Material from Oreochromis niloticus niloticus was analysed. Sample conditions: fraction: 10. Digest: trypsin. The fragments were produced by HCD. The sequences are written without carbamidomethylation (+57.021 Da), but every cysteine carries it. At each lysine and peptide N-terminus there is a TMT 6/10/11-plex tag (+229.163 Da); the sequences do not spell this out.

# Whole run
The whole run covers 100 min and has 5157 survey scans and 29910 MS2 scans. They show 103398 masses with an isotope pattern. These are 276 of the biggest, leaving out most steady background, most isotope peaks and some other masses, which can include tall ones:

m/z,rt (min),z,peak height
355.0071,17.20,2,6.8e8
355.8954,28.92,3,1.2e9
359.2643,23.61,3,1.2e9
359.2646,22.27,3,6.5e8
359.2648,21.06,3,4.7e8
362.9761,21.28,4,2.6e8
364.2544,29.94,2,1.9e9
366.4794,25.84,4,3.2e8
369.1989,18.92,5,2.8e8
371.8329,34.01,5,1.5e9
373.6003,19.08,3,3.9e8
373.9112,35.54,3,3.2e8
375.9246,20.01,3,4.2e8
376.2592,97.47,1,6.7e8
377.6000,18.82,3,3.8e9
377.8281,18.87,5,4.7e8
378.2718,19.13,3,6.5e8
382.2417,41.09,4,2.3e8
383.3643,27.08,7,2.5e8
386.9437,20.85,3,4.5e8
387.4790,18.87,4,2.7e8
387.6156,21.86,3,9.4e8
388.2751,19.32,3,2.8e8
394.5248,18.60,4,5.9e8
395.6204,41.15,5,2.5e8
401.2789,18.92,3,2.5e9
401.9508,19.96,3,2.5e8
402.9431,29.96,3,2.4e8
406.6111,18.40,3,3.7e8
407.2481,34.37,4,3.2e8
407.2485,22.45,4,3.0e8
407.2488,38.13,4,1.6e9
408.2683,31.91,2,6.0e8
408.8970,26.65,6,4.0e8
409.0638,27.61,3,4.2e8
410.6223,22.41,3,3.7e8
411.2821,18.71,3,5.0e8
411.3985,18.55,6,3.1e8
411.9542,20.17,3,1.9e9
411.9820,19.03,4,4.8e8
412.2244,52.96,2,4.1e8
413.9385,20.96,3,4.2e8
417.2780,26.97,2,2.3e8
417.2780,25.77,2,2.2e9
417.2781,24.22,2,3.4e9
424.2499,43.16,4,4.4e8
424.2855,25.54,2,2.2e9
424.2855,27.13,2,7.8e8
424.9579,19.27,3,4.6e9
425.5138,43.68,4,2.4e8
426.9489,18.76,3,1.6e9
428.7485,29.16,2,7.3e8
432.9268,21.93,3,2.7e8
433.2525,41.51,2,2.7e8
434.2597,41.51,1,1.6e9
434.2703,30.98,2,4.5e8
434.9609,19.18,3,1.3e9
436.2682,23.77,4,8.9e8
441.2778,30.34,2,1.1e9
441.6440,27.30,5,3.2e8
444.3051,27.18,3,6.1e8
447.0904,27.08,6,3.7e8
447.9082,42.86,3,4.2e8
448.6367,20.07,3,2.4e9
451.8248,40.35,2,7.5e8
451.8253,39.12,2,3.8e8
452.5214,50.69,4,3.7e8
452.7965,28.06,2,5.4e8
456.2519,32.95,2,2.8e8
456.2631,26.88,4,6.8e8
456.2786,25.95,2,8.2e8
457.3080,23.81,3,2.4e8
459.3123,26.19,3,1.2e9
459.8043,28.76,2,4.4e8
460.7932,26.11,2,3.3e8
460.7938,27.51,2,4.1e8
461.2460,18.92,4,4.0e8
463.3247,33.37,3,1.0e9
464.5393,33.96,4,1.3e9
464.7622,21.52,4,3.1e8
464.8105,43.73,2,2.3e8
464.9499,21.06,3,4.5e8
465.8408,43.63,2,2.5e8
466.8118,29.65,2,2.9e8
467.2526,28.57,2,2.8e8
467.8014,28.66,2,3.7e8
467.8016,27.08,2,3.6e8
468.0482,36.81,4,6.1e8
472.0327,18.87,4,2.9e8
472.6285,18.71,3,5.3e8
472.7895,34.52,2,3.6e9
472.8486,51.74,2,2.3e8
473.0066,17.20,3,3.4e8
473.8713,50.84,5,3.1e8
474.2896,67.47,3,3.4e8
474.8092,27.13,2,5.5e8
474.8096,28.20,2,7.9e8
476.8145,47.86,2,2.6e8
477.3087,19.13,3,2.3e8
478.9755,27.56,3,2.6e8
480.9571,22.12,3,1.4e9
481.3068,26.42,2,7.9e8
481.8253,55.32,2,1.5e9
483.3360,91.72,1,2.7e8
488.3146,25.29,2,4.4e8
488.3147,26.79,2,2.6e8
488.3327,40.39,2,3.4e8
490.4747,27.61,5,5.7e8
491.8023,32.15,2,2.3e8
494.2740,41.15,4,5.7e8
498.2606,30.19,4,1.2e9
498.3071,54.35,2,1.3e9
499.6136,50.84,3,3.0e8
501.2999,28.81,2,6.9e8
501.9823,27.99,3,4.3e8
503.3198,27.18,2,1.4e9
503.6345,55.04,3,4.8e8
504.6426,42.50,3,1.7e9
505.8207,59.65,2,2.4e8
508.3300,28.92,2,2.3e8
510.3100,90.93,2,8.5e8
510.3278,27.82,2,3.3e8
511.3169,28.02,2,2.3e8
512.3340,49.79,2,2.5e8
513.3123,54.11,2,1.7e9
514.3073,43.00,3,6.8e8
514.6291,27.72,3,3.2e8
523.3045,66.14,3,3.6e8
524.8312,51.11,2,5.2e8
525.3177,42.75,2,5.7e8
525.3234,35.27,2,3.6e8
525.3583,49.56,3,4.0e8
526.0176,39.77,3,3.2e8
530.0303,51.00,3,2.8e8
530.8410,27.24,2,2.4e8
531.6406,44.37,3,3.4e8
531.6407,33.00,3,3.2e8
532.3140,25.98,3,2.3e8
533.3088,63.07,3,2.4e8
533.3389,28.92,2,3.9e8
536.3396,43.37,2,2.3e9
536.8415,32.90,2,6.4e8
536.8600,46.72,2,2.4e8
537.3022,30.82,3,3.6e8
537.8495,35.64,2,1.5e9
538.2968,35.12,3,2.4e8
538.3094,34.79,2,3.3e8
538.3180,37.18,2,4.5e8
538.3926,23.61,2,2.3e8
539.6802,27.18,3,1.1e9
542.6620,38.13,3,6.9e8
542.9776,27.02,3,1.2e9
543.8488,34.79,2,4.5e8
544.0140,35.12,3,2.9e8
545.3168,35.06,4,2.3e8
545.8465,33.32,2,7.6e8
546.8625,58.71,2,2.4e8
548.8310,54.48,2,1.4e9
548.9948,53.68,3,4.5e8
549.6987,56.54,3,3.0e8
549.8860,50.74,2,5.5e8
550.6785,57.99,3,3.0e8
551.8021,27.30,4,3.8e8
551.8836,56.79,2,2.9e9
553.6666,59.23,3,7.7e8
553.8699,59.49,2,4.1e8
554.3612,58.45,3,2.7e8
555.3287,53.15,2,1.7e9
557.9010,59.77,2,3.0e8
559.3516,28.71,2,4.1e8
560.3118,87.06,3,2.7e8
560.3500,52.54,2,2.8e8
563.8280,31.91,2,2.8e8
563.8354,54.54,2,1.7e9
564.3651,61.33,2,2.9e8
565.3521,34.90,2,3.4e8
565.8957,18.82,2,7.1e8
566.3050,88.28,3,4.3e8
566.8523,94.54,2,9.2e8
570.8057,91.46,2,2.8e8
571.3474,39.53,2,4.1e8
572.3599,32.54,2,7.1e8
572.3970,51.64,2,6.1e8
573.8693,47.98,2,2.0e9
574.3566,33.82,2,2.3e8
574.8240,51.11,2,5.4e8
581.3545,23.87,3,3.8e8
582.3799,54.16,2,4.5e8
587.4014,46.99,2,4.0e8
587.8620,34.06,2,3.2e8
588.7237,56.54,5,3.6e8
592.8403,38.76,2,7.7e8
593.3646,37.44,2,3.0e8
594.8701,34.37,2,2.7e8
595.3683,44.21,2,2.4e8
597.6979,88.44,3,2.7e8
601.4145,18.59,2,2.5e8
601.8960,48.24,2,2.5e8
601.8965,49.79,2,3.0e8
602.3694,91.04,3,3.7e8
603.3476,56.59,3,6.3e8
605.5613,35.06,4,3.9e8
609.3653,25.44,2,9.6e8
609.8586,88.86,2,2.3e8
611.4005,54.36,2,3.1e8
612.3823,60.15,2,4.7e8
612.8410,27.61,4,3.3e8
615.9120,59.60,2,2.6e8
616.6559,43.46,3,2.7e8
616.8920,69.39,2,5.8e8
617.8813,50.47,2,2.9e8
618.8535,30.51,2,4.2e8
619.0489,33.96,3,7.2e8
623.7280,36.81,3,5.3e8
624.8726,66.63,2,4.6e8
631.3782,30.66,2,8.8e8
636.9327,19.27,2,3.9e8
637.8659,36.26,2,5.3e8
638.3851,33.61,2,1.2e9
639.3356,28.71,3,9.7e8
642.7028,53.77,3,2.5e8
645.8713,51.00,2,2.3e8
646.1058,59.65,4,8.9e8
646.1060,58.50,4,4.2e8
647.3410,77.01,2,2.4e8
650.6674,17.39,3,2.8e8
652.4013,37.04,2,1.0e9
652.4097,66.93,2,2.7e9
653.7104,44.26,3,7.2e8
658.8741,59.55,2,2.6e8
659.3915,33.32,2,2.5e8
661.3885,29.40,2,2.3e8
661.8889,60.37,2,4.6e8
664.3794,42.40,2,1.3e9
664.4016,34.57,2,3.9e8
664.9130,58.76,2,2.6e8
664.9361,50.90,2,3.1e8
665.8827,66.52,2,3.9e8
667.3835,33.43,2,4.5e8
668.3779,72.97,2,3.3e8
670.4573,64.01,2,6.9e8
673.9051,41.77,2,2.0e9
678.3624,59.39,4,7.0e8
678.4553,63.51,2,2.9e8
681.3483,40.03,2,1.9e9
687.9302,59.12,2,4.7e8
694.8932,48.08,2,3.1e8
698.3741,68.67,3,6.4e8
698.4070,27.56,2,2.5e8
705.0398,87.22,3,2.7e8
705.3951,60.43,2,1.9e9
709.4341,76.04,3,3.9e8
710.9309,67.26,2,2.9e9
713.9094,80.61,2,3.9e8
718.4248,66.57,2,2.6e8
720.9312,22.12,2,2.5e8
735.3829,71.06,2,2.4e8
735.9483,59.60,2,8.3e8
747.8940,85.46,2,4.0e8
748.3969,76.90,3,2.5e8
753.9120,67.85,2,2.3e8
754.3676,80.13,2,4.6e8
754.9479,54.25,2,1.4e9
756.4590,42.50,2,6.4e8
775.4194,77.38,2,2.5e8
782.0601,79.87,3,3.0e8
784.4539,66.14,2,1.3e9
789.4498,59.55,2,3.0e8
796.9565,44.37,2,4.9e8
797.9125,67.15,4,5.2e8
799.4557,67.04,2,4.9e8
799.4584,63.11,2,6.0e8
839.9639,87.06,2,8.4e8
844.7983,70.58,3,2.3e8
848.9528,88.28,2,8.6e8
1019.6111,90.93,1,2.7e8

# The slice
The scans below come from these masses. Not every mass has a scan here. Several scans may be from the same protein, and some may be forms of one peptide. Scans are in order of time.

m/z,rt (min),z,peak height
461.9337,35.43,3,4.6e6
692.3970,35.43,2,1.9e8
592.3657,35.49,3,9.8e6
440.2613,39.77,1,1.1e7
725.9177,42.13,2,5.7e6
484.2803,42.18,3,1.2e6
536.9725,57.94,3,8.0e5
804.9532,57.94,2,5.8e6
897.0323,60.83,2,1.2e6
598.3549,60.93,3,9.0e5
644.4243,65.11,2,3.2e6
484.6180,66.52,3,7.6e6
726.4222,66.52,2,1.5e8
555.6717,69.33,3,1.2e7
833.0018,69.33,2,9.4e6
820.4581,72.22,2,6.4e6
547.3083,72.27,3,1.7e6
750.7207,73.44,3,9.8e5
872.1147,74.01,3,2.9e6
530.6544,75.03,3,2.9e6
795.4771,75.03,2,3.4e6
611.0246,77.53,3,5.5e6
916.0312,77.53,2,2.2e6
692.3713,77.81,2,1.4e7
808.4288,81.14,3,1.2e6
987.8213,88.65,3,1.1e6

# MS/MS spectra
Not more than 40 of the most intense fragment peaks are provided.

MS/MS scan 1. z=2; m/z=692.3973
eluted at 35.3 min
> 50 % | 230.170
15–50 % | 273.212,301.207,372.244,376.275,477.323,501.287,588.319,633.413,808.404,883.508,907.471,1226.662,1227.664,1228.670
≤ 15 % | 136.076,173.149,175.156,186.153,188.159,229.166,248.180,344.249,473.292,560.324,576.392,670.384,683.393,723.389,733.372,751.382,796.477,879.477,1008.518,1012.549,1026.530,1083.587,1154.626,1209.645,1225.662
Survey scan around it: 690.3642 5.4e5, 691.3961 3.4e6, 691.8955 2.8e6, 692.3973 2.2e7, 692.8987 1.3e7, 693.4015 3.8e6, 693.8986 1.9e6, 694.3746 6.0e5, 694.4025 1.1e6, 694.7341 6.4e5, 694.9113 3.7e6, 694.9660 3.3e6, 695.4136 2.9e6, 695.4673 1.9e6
Possible peptides:
1. AAESYGVTK (prob. 0.99)
Protein: Transgelin (TAGLN, A0A669BAB9)
Peak identities:
230.17: whole tag
301.21: b1
501.29: b3
376.28: y1
477.32: y2
372.24: b2
273.21: a1
588.32: b4
633.41: y4
808.40: b6
907.47: b7
883.51: y6
1083.59: y8
751.38: b5
796.48: y5
473.29: a3
1012.55: y7
344.25: a2
879.48: a7
723.39: a5
576.39: y3
1008.52: b8
683.39: p-H2O(2+)
560.32: a4
136.08: Imm-Y
733.37: b5-H2O

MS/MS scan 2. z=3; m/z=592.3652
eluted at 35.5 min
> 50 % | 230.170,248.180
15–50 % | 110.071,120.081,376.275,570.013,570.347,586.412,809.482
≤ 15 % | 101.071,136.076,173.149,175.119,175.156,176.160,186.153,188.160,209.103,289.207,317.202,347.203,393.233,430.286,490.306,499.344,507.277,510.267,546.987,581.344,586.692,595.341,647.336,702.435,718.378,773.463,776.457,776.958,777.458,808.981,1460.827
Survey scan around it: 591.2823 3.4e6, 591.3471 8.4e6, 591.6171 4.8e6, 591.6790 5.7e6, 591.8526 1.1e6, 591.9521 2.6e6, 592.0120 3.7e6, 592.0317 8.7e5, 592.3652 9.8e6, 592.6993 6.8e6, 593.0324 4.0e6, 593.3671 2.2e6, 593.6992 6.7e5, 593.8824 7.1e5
Possible peptides:
1. SLCGANKPIK (prob. 0.99)
Protein: Transgelin (TAGLN, A0A669BAB9)
Peak identities:
230.17: whole tag
376.28: y1
586.41: y3
317.20: b1
595.34: b7(2+)
430.29: b2
586.69: p-NH3(3+)
289.21: a1
647.34: b4
718.38: b5

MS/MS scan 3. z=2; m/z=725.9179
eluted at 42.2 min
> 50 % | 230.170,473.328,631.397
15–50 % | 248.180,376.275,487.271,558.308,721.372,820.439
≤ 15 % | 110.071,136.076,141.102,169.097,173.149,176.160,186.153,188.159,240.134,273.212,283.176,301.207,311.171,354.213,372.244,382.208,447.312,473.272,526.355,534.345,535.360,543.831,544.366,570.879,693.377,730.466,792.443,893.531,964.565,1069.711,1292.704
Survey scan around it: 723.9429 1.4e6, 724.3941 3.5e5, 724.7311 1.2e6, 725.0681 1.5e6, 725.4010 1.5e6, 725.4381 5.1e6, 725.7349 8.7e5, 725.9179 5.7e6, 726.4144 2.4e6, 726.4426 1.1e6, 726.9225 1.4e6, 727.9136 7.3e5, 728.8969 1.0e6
Possible peptides:
1. AADAYVPSAK (prob. 0.99)
Protein: Fatty acid synthase (FASN, I3JK02)
Peak identities:
230.17: whole tag
631.40: y4
487.27: b3
721.37: b5
376.28: y1
820.44: b6
558.31: b4
301.21: b1
273.21: a1
730.47: y5
693.38: a5
447.31: y2
964.57: y7
372.24: b2
136.08: Imm-Y
792.44: a6
893.53: y6
534.35: y3

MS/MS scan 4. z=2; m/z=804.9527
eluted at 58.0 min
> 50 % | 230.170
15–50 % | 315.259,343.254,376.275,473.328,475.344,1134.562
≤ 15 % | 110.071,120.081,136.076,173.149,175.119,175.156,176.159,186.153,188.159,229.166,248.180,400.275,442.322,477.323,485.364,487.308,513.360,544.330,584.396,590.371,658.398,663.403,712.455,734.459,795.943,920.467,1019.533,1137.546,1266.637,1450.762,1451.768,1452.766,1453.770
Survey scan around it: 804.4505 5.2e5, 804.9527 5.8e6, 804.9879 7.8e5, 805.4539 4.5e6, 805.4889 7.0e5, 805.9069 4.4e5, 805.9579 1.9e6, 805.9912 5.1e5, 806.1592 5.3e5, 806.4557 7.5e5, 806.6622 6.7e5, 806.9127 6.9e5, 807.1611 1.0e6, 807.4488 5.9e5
Possible peptides:
1. IGSGFDNVDVK (prob. 0.99)
Protein: C-terminal binding protein 1 (ctbp1, A0A669DVJ4)
Peak identities:
230.17: whole tag
475.34: y2
376.28: y1
343.25: b1
315.26: a1
1134.56: b9
400.28: b2
590.37: y3
920.47: b7
487.31: b3
120.08: Imm-F
544.33: b4
795.94: p-H2O(2+)
1019.53: b8

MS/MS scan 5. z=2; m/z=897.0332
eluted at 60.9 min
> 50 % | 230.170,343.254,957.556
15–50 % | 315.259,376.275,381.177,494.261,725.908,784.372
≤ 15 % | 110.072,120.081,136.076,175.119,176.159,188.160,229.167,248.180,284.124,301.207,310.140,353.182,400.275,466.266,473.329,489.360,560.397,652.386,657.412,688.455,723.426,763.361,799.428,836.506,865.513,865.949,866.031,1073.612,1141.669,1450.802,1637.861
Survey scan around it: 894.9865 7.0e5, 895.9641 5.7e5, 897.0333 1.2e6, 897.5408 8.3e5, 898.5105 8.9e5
Possible peptides:
1. LPPDAIPGDQALK (prob. 0.99)
Protein: Fatty acid synthase (FASN, I3JK02)
Peak identities:
230.17: whole tag
343.25: b1
957.56: y7
315.26: a1
376.28: y1
725.91: y12(2+)
381.18: PPDA internal
494.26: PPDAI internal
1450.80: y12
688.46: y4
652.39: b4
284.12: PDA internal
310.14: PPD internal
489.36: y2
836.51: b6
723.43: b5
1141.67: y9
560.40: y3

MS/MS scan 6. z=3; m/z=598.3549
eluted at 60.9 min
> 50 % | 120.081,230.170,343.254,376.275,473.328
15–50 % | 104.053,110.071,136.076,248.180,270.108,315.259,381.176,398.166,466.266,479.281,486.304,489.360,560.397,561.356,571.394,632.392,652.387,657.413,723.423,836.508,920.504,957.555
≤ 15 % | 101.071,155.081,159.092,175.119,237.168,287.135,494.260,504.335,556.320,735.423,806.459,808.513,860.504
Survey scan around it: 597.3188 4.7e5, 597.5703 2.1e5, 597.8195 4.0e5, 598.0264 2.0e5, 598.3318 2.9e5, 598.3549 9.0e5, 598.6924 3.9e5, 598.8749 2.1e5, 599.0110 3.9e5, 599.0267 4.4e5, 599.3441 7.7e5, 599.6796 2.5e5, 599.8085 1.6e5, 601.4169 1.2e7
Same neutral mass as scan 5, in a different charge state and at about the same time. The peaks in common include that scan's b1, b4, b5, b6, y1, y2, y3 and y7.
Possible peptides:
1. LPPDAIPGDQALK (prob. 0.99)
Protein: Fatty acid synthase (FASN, I3JK02)
Peak identities:
230.17: whole tag
376.28: y1
343.25: b1
723.42: b5
652.39: b4
489.36: y2
270.11: PGD internal
560.40: y3
381.18: PPDA internal
479.28: y7(2+)
957.56: y7
836.51: b6
315.26: a1
398.17: PGDQ internal
494.26: PPDAI internal
860.50: y6
101.07: Imm-Q
808.51: a6

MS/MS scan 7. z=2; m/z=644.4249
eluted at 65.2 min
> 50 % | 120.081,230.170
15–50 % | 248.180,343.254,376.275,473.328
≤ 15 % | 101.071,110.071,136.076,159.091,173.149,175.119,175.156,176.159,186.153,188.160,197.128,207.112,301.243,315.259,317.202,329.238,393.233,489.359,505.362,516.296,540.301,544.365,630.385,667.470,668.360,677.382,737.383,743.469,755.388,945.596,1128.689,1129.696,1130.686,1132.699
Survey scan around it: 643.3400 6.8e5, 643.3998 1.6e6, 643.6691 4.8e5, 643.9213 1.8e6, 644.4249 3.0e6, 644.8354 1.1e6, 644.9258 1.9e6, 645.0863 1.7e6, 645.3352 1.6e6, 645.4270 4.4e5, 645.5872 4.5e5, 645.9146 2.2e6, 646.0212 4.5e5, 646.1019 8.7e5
Possible peptides:
1. VMGLLPAK at M+1 (prob. 0.45)
Protein: Fatty acid synthase (FASN, I3JK02), if the peptide is right
Peak identities:
230.17: whole tag
376.28: y1
544.37: y3
329.24: b1
301.24: a1
630.39: b4
743.47: b5

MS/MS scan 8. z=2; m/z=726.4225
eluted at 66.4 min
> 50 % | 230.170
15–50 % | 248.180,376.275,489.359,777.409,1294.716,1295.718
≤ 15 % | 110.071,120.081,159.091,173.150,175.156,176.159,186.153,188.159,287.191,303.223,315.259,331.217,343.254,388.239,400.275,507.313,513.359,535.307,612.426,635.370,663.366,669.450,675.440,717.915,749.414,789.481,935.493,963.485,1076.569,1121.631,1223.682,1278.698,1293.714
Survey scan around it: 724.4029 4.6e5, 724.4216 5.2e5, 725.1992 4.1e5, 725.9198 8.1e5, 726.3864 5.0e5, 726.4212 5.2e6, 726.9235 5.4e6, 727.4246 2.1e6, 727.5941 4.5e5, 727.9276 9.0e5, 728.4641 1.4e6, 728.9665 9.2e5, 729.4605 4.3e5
Possible peptides:
1. TGFQNWLK (prob. 0.99)
Protein: Transgelin (TAGLN, A0A669BAB9)
Peak identities:
230.17: whole tag
376.28: y1
489.36: y2
777.41: b5
120.08: Imm-F
388.24: b2
331.22: b1
663.37: b4
159.09: Imm-W
507.31: a3
717.92: p-NH3(2+)
535.31: b3
675.44: y3
963.49: b6
303.22: a1
935.49: a6
789.48: y4
1076.57: b7
1121.63: y7
749.41: a5
635.37: a4

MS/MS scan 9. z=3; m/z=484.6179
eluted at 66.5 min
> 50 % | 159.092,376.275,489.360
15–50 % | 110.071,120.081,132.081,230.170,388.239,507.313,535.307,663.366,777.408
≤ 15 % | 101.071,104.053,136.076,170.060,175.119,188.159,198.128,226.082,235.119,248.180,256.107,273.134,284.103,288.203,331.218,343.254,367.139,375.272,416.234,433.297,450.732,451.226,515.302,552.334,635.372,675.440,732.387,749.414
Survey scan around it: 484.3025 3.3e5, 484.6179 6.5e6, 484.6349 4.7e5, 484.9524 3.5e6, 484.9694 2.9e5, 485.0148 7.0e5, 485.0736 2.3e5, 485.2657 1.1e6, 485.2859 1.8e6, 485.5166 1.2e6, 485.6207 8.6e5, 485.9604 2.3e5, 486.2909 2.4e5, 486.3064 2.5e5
Same neutral mass as scan 8, at another charge and at about the same time. Recurring here: that scan's b1, b2, b3, b4, b5, y1, y2 and y3.
Possible peptides:
1. TGFQNWLK (prob. 0.99)
Protein: Transgelin (TAGLN, A0A669BAB9)
Peak identities:
159.09: Imm-W
376.28: y1
489.36: y2
120.08: Imm-F
535.31: b3
388.24: b2
230.17: whole tag
777.41: b5
663.37: b4
507.31: a3
101.07: Imm-Q
331.22: b1
635.37: a4
749.41: a5
675.44: y3

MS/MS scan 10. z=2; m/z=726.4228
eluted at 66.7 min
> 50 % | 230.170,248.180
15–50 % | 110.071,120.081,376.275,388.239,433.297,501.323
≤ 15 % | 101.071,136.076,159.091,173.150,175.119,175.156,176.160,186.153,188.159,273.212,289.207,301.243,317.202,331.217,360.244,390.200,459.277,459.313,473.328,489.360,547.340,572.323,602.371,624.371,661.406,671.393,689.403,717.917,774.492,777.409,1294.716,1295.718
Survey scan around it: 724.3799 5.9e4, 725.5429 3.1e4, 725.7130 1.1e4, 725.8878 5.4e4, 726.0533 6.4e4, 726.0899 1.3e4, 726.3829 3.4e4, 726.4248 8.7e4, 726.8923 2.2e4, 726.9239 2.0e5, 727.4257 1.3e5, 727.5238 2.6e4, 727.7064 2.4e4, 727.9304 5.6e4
The same precursor as scan 8 and at about the same time. Shared peaks include that scan's b1, b2, b5, y1 and y2.
Possible peptides:
1. TGFQNWLK (prob. 0.99)
Protein: Transgelin (TAGLN, A0A669BAB9)
Peak identities:
230.17: whole tag
376.28: y1
388.24: b2
120.08: Imm-F
360.24: a2
159.09: Imm-W
717.92: p-NH3(2+)
777.41: b5
489.36: y2
459.28: y5(2+)
101.07: Imm-Q
331.22: b1

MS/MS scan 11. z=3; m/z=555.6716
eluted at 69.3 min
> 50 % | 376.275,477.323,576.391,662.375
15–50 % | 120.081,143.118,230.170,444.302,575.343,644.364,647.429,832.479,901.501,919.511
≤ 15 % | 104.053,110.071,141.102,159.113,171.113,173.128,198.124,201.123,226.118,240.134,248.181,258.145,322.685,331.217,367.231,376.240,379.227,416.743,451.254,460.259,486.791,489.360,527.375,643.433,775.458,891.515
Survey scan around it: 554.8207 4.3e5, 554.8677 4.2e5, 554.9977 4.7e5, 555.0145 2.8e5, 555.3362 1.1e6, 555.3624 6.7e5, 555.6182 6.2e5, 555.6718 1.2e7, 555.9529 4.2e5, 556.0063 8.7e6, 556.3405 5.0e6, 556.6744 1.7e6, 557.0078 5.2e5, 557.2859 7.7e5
Possible peptides:
1. TLMSLGSVAVTK (prob. 0.99)
Protein: Transgelin (TAGLN, A0A669BAB9)
Peak identities:
477.32: y2
376.28: y1
662.38: b4
576.39: y3
647.43: y4
901.50: b7-H2O
230.17: whole tag
919.51: b7
575.34: b3
644.36: b4-H2O
832.48: b6
143.12: LG-CO internal
444.30: b2
775.46: b5
171.11: LG internal
331.22: b1
240.13: SLG-H2O internal
891.52: a7
173.13: SL-CO internal
201.12: SL internal
258.15: SLG internal
104.05: Imm-M

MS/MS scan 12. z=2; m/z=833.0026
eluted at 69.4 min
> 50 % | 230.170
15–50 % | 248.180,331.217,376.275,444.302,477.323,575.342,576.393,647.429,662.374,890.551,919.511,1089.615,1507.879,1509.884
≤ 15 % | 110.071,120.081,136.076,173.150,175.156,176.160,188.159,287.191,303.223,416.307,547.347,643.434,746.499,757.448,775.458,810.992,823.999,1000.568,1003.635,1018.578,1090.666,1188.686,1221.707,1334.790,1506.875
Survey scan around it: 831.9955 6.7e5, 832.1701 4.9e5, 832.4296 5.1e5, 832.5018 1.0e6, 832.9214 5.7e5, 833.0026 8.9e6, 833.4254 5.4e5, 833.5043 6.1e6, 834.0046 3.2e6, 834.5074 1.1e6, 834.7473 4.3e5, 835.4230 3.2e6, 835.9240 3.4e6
The same neutral mass as scan 11, in a different charge state and at about the same time. Recurring here: scan 11's b3, b4, b5, b7, y1, y2, y3 and y4.
Possible peptides:
1. TLMSLGSVAVTK (prob. 0.99)
Protein: Transgelin (TAGLN, A0A669BAB9)
Peak identities:
230.17: whole tag
376.28: y1
331.22: b1
444.30: b2
477.32: y2
575.34: b3
662.37: b4
647.43: y4
890.55: y7
919.51: b7
1089.62: b9
576.39: y3
775.46: b5
1090.67: y9
303.22: a1
1221.71: y10
1188.69: b10
824.00: p-H2O(2+)
416.31: a2
1018.58: b8
1003.64: y8
746.50: y5
547.35: a3
1000.57: b8-H2O
757.45: b5-H2O
1334.79: y11

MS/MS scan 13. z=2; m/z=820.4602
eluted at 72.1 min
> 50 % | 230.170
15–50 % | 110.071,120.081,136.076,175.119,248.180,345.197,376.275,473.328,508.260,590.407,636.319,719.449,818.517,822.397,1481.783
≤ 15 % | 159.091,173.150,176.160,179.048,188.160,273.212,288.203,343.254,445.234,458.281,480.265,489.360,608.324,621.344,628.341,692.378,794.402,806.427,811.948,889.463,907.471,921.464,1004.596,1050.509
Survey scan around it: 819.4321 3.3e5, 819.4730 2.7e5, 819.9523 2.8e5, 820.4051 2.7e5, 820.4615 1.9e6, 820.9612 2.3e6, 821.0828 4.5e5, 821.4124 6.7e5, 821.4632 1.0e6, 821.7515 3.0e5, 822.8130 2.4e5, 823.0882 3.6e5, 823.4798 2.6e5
Possible peptides:
1. DYQWVETLK (prob. 0.99)
Protein: Fatty acid synthase (FASN, I3JK02)
Peak identities:
230.17: whole tag
345.20: b1
376.28: y1
636.32: b3
136.08: Imm-Y
508.26: b2
590.41: y3
822.40: b4
719.45: y4
818.52: y5
921.46: b5
1050.51: b6
489.36: y2
159.09: Imm-W
608.32: a3
1004.60: y6
794.40: a4
480.27: a2
811.95: p-NH3(2+)

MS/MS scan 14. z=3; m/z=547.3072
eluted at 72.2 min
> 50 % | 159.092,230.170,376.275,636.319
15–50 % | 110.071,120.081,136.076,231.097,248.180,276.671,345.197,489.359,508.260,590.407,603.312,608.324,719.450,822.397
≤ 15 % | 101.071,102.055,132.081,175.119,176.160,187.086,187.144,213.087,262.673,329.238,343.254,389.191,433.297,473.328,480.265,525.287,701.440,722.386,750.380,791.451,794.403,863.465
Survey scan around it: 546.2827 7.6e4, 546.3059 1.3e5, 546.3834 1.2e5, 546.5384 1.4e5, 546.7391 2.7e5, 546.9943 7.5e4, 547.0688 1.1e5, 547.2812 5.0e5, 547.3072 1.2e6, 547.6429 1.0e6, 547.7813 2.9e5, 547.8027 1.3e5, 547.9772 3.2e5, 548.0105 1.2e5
The same neutral mass as scan 13, in a different charge state and at about the same time. Recurring here: scan 13's b1, b2, b3, b4, y1, y2, y3 and y4.
Possible peptides:
1. DYQWVETLK (prob. 0.99)
Protein: Fatty acid synthase (FASN, I3JK02)
Peak identities:
159.09: Imm-W
376.28: y1
636.32: b3
230.17: whole tag
231.10: ET internal
719.45: y4
822.40: b4
489.36: y2
590.41: y3
508.26: b2
136.08: Imm-Y
345.20: b1
608.32: a3
794.40: a4
701.44: y4-H2O
101.07: Imm-Q
102.06: Imm-E
480.27: a2
213.09: ET-H2O internal

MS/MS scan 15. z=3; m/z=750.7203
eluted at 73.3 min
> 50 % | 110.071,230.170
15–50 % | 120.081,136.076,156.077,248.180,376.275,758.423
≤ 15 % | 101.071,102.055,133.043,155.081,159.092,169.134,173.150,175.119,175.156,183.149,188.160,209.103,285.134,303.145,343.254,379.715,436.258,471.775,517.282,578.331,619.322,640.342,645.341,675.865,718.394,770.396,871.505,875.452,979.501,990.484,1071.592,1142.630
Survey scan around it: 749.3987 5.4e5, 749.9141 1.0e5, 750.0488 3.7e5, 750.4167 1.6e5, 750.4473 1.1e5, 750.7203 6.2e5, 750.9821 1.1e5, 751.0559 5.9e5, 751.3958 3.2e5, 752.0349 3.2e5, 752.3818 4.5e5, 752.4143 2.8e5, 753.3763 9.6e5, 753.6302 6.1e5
Possible peptides:
1. GTEQLIAEAHAMGPVGGVFH (prob. 0.99)
Protein: Fatty acid synthase (FASN, I3JK02)
Peak identities:
110.07: Imm-H
230.17: whole tag
156.08: y1
120.08: Imm-F
758.42: b5
303.15: y2
645.34: b4
871.51: b6
102.06: Imm-E
1142.63: b9
640.34: b10(2+)
101.07: Imm-Q
1071.59: b8
675.87: b11(2+)
285.13: y2-H2O
517.28: b3
209.10: AH internal
155.08: GP internal

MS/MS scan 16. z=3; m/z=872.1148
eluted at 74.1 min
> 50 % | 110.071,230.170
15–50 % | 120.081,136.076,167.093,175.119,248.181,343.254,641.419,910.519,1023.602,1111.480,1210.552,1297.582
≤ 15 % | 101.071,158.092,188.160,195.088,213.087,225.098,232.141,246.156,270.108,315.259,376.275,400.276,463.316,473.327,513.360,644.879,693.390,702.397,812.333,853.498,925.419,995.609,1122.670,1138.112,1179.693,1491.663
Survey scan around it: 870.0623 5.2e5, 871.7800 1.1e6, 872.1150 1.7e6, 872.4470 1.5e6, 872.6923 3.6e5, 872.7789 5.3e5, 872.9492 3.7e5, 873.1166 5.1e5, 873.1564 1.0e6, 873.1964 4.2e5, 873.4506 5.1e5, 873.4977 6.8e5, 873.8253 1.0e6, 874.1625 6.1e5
Possible peptides:
1. LGLQPDGIVGHSVGELACGYADR at M+1 (prob. 0.99)
Protein: Fatty acid synthase (FASN, I3JK02)
Peak identities:
110.07: Imm-H
230.17: whole tag
641.42: b4
175.12: y1
910.52: b7
1297.58: y12
343.25: b1
1111.48: y10
136.08: Imm-Y
1210.55: y11
1023.60: b8
167.09: GH-CO internal
270.11: PDG internal
1179.69: b10
315.26: a1
513.36: b3
853.50: b6
995.61: a8
195.09: GH internal
925.42: y8
1122.67: b9
101.07: Imm-Q
1491.66: y14
400.28: b2
225.10: HS internal
158.09: y1-NH3
693.39: b12-H2O(2+)
213.09: PD internal
702.40: b12(2+)
812.33: y7

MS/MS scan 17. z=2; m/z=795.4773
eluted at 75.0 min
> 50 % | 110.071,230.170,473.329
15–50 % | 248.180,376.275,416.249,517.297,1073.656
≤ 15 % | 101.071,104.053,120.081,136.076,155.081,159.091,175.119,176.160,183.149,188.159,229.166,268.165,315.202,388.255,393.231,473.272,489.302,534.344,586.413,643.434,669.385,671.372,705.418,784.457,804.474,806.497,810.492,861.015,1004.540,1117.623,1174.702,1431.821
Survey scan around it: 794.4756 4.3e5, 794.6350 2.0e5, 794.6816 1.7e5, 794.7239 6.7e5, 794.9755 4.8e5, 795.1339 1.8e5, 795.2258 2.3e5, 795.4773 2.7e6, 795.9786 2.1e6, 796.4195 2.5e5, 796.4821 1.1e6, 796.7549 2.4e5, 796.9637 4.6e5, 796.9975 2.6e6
Possible peptides:
1. WTPGLYGLPK (prob. 0.99)
Protein: Fatty acid synthase (FASN, I3JK02)
Peak identities:
230.17: whole tag
473.33: y2
517.30: b2
416.25: b1
376.28: y1
1073.66: y8
136.08: Imm-Y
643.43: y4
388.26: a1
806.50: y5
1004.54: b7
1117.62: b8
489.30: a2
784.46: b5
155.08: PG internal
268.17: PGL internal
1174.70: y9
586.41: y3
159.09: Imm-W
671.37: b4

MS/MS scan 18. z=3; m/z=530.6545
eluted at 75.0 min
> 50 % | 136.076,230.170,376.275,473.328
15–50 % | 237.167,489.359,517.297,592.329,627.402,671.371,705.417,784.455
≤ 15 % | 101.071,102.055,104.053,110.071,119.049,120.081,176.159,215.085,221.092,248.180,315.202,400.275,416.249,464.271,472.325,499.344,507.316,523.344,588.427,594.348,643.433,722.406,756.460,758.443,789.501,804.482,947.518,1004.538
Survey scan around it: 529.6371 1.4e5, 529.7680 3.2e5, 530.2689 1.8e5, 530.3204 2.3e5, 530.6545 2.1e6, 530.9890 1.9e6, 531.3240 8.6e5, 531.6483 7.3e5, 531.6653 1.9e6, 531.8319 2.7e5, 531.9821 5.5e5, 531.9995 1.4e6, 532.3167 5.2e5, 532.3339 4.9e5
Same neutral mass as scan 17, at another charge and at about the same time. The peaks in common include scan 17's b1, b2, b4, b5, b7, y1, y2 and y4.
Possible peptides:
1. WTPGLYGLPK (prob. 0.99)
Protein: Fatty acid synthase (FASN, I3JK02)
Peak identities:
473.33: y2
136.08: Imm-Y
376.28: y1
230.17: whole tag
671.37: b4
784.46: b5
237.17: y2(2+)
517.30: b2
416.25: b1
1004.54: b7
756.46: a5
643.43: y4
221.09: YG internal
947.52: b6

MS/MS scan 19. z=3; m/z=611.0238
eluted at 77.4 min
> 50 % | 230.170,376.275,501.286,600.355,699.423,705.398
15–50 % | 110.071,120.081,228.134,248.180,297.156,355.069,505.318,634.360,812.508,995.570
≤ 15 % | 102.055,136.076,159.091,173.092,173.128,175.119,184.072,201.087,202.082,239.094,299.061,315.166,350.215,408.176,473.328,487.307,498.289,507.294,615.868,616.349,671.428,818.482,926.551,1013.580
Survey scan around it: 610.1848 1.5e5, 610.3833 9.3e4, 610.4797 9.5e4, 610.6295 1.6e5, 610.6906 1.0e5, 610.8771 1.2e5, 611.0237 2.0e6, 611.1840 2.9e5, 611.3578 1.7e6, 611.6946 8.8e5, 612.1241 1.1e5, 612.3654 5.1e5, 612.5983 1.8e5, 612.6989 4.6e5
Possible peptides:
1. GVDVVLNSLAEEK (prob. 0.99)
Protein: Fatty acid synthase (FASN, I3JK02)
Peak identities:
699.42: b5
600.36: b4
705.40: y4
376.28: y1
230.17: whole tag
501.29: b3
634.36: y3
505.32: y2
812.51: b6
297.16: LNS-H2O internal
228.13: LN internal
995.57: b8-H2O
184.07: NS-H2O internal
202.08: NS internal
671.43: a5
818.48: y5
926.55: b7
487.31: y2-H2O
616.35: y3-H2O
201.09: AE internal
315.17: LNS internal
102.06: Imm-E
1013.58: b8
173.09: AE-CO internal

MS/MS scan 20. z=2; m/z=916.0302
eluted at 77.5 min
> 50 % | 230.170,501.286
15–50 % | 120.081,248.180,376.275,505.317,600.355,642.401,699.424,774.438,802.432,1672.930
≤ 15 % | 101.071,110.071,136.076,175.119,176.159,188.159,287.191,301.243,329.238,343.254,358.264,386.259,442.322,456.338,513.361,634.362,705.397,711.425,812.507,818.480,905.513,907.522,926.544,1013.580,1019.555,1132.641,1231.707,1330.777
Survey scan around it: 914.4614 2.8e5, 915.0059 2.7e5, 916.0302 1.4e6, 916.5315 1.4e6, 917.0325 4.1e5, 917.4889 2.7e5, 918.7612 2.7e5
The same neutral mass as scan 19, in a different charge state and at about the same time. The peaks in common include scan 19's b6, b7, b8, y1, y2, y3, y4 and y5.
Possible peptides:
1. GVDVVLNSLAEEK (prob. 0.99)
Protein: Fatty acid synthase (FASN, I3JK02)
Peak identities:
230.17: whole tag
501.29: b3
376.28: y1
600.36: b4
699.42: b5
505.32: y2
907.52: p-NH3(2+)
812.51: b6
705.40: y4
287.19: b1
1019.56: y7
386.26: b2
358.26: a2
634.36: y3
1132.64: y8
1330.78: y10
1231.71: y9
926.54: b7
1013.58: b8
905.51: y6
818.48: y5

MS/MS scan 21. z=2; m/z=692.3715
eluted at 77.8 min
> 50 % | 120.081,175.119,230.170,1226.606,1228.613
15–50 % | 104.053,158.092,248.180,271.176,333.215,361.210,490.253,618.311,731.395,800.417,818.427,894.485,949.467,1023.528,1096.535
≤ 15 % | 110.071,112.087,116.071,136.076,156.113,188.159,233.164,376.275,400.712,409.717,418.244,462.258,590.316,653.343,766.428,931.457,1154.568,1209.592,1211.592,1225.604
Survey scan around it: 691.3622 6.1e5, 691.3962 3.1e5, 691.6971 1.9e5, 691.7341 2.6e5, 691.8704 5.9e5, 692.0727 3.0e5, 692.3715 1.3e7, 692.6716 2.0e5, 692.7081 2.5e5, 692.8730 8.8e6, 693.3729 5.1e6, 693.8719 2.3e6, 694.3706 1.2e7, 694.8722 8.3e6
Possible peptides:
1. MEQISMFLR (prob. 0.99)
Protein: Transgelin (TAGLN, A0A669BAB9)
Peak identities:
175.12: y1
230.17: whole tag
120.08: Imm-F
618.31: b3
818.43: b5
949.47: b6
490.25: b2
104.05: Imm-M
361.21: b1
271.18: y2-NH3
731.40: b4
158.09: y1-NH3
1023.53: y8
1096.54: b7
894.49: y7
333.22: a1
800.42: b5-H2O
112.09: Imm-R-NH3
418.24: y3-NH3
931.46: b6-H2O
653.34: y5
462.26: a2
766.43: y6
590.32: a3

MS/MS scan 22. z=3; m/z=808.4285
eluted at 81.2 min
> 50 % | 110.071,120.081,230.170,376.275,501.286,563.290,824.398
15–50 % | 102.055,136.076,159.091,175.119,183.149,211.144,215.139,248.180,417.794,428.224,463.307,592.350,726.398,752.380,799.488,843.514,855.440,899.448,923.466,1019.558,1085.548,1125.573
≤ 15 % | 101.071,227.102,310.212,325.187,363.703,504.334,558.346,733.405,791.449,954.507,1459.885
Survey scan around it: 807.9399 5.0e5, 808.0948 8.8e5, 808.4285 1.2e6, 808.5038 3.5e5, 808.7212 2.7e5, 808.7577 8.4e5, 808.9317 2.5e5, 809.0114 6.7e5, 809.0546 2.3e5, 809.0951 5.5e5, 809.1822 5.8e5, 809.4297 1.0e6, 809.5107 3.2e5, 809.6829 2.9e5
Possible peptides:
1. VGDPQEVNGIVSVFCESK at M+1 (prob. 0.99)
Protein: Fatty acid synthase (FASN, I3JK02)
Peak identities:
230.17: whole tag
501.29: b3
120.08: Imm-F
376.28: y1
899.45: y5
463.31: y2
855.44: b6
752.38: y4
592.35: y3
1125.57: b9
102.06: Imm-E
1085.55: y7
726.40: b5
101.07: Imm-Q
954.51: b7

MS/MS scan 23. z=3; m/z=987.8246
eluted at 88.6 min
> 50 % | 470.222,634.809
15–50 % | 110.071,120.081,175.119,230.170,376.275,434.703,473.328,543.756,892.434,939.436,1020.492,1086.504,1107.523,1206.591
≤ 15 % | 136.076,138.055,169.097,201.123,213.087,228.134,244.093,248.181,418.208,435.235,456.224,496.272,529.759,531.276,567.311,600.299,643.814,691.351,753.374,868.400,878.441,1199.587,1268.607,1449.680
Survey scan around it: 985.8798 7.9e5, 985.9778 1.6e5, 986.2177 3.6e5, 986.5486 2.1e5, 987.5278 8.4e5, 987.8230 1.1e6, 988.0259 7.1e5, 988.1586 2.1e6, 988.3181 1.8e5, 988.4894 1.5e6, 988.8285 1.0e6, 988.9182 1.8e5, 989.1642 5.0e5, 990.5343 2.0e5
Possible peptides:
1. EHAADDAFLSLLNEVSGAPAASMPYR (prob. 0.99)
Protein: Fatty acid synthase (FASN, I3JK02)
Peak identities:
470.22: b7(2+)
634.81: b10-H2O(2+)
434.70: b6(2+)
543.76: b8(2+)
892.43: y8
1107.52: y11
120.08: Imm-F
230.17: whole tag
110.07: Imm-H
939.44: b7
1020.49: y10
1086.50: b8
175.12: y1
1206.59: y12
435.24: y3
868.40: b6
643.81: b10(2+)
418.21: y3-NH3
600.30: b9(2+)
1449.68: y14
244.09: NE internal
691.35: b11-H2O(2+)
496.27: b2
753.37: b5
201.12: LS internal
878.44: b14(2+)
1199.59: b9
136.08: Imm-Y
1268.61: b10-H2O
169.10: AP internal
228.13: LN internal
567.31: b3

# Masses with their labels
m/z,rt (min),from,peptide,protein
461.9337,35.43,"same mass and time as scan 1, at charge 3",AAESYGVTK,TAGLN
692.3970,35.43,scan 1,AAESYGVTK,TAGLN
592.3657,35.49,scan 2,SLCGANKPIK,TAGLN
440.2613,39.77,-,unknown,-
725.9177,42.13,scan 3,AADAYVPSAK,FASN
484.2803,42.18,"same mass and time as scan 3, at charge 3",AADAYVPSAK,FASN
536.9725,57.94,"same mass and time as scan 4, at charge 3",IGSGFDNVDVK,ctbp1
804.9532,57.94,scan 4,IGSGFDNVDVK,ctbp1
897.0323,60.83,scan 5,LPPDAIPGDQALK,FASN
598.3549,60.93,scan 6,LPPDAIPGDQALK,FASN
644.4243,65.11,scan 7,VMGLLPAK at M+1 (only a guess),"FASN, if the peptide is right"
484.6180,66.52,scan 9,TGFQNWLK,TAGLN
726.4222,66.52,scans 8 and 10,TGFQNWLK,TAGLN
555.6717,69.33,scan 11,TLMSLGSVAVTK,TAGLN
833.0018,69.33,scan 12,TLMSLGSVAVTK,TAGLN
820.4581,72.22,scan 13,DYQWVETLK,FASN
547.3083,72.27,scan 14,DYQWVETLK,FASN
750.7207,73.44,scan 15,GTEQLIAEAHAMGPVGGVFH,FASN
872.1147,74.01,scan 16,LGLQPDGIVGHSVGELACGYADR at M+1,FASN
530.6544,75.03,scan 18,WTPGLYGLPK,FASN
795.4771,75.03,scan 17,WTPGLYGLPK,FASN
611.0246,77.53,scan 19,GVDVVLNSLAEEK,FASN
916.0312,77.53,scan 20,GVDVVLNSLAEEK,FASN
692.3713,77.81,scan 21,MEQISMFLR,TAGLN
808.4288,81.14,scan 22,VGDPQEVNGIVSVFCESK at M+1,FASN
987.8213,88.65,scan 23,EHAADDAFLSLLNEVSGAPAASMPYR,FASN

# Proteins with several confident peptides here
- Scans 1, 2, 8, 9, 10, 11, 12 and 21: 5 peptides of Transgelin (TAGLN, A0A669BAB9). These scans cover residues 56-63, 74-83, 95-112 and 133-144 of its 207 residues.
- Scans 3, 5, 6, 13, 14, 15, 16, 17, 18, 19, 20, 22 and 23: 9 peptides of Fatty acid synthase (FASN, I3JK02). These scans cover residues 40-49, 299-316, 442-467, 569-591, 1431-1439, 1588-1600, 1745-1757, 1956-1975 and 2432-2441 of its 2514 residues. Scan 7 may belong here too.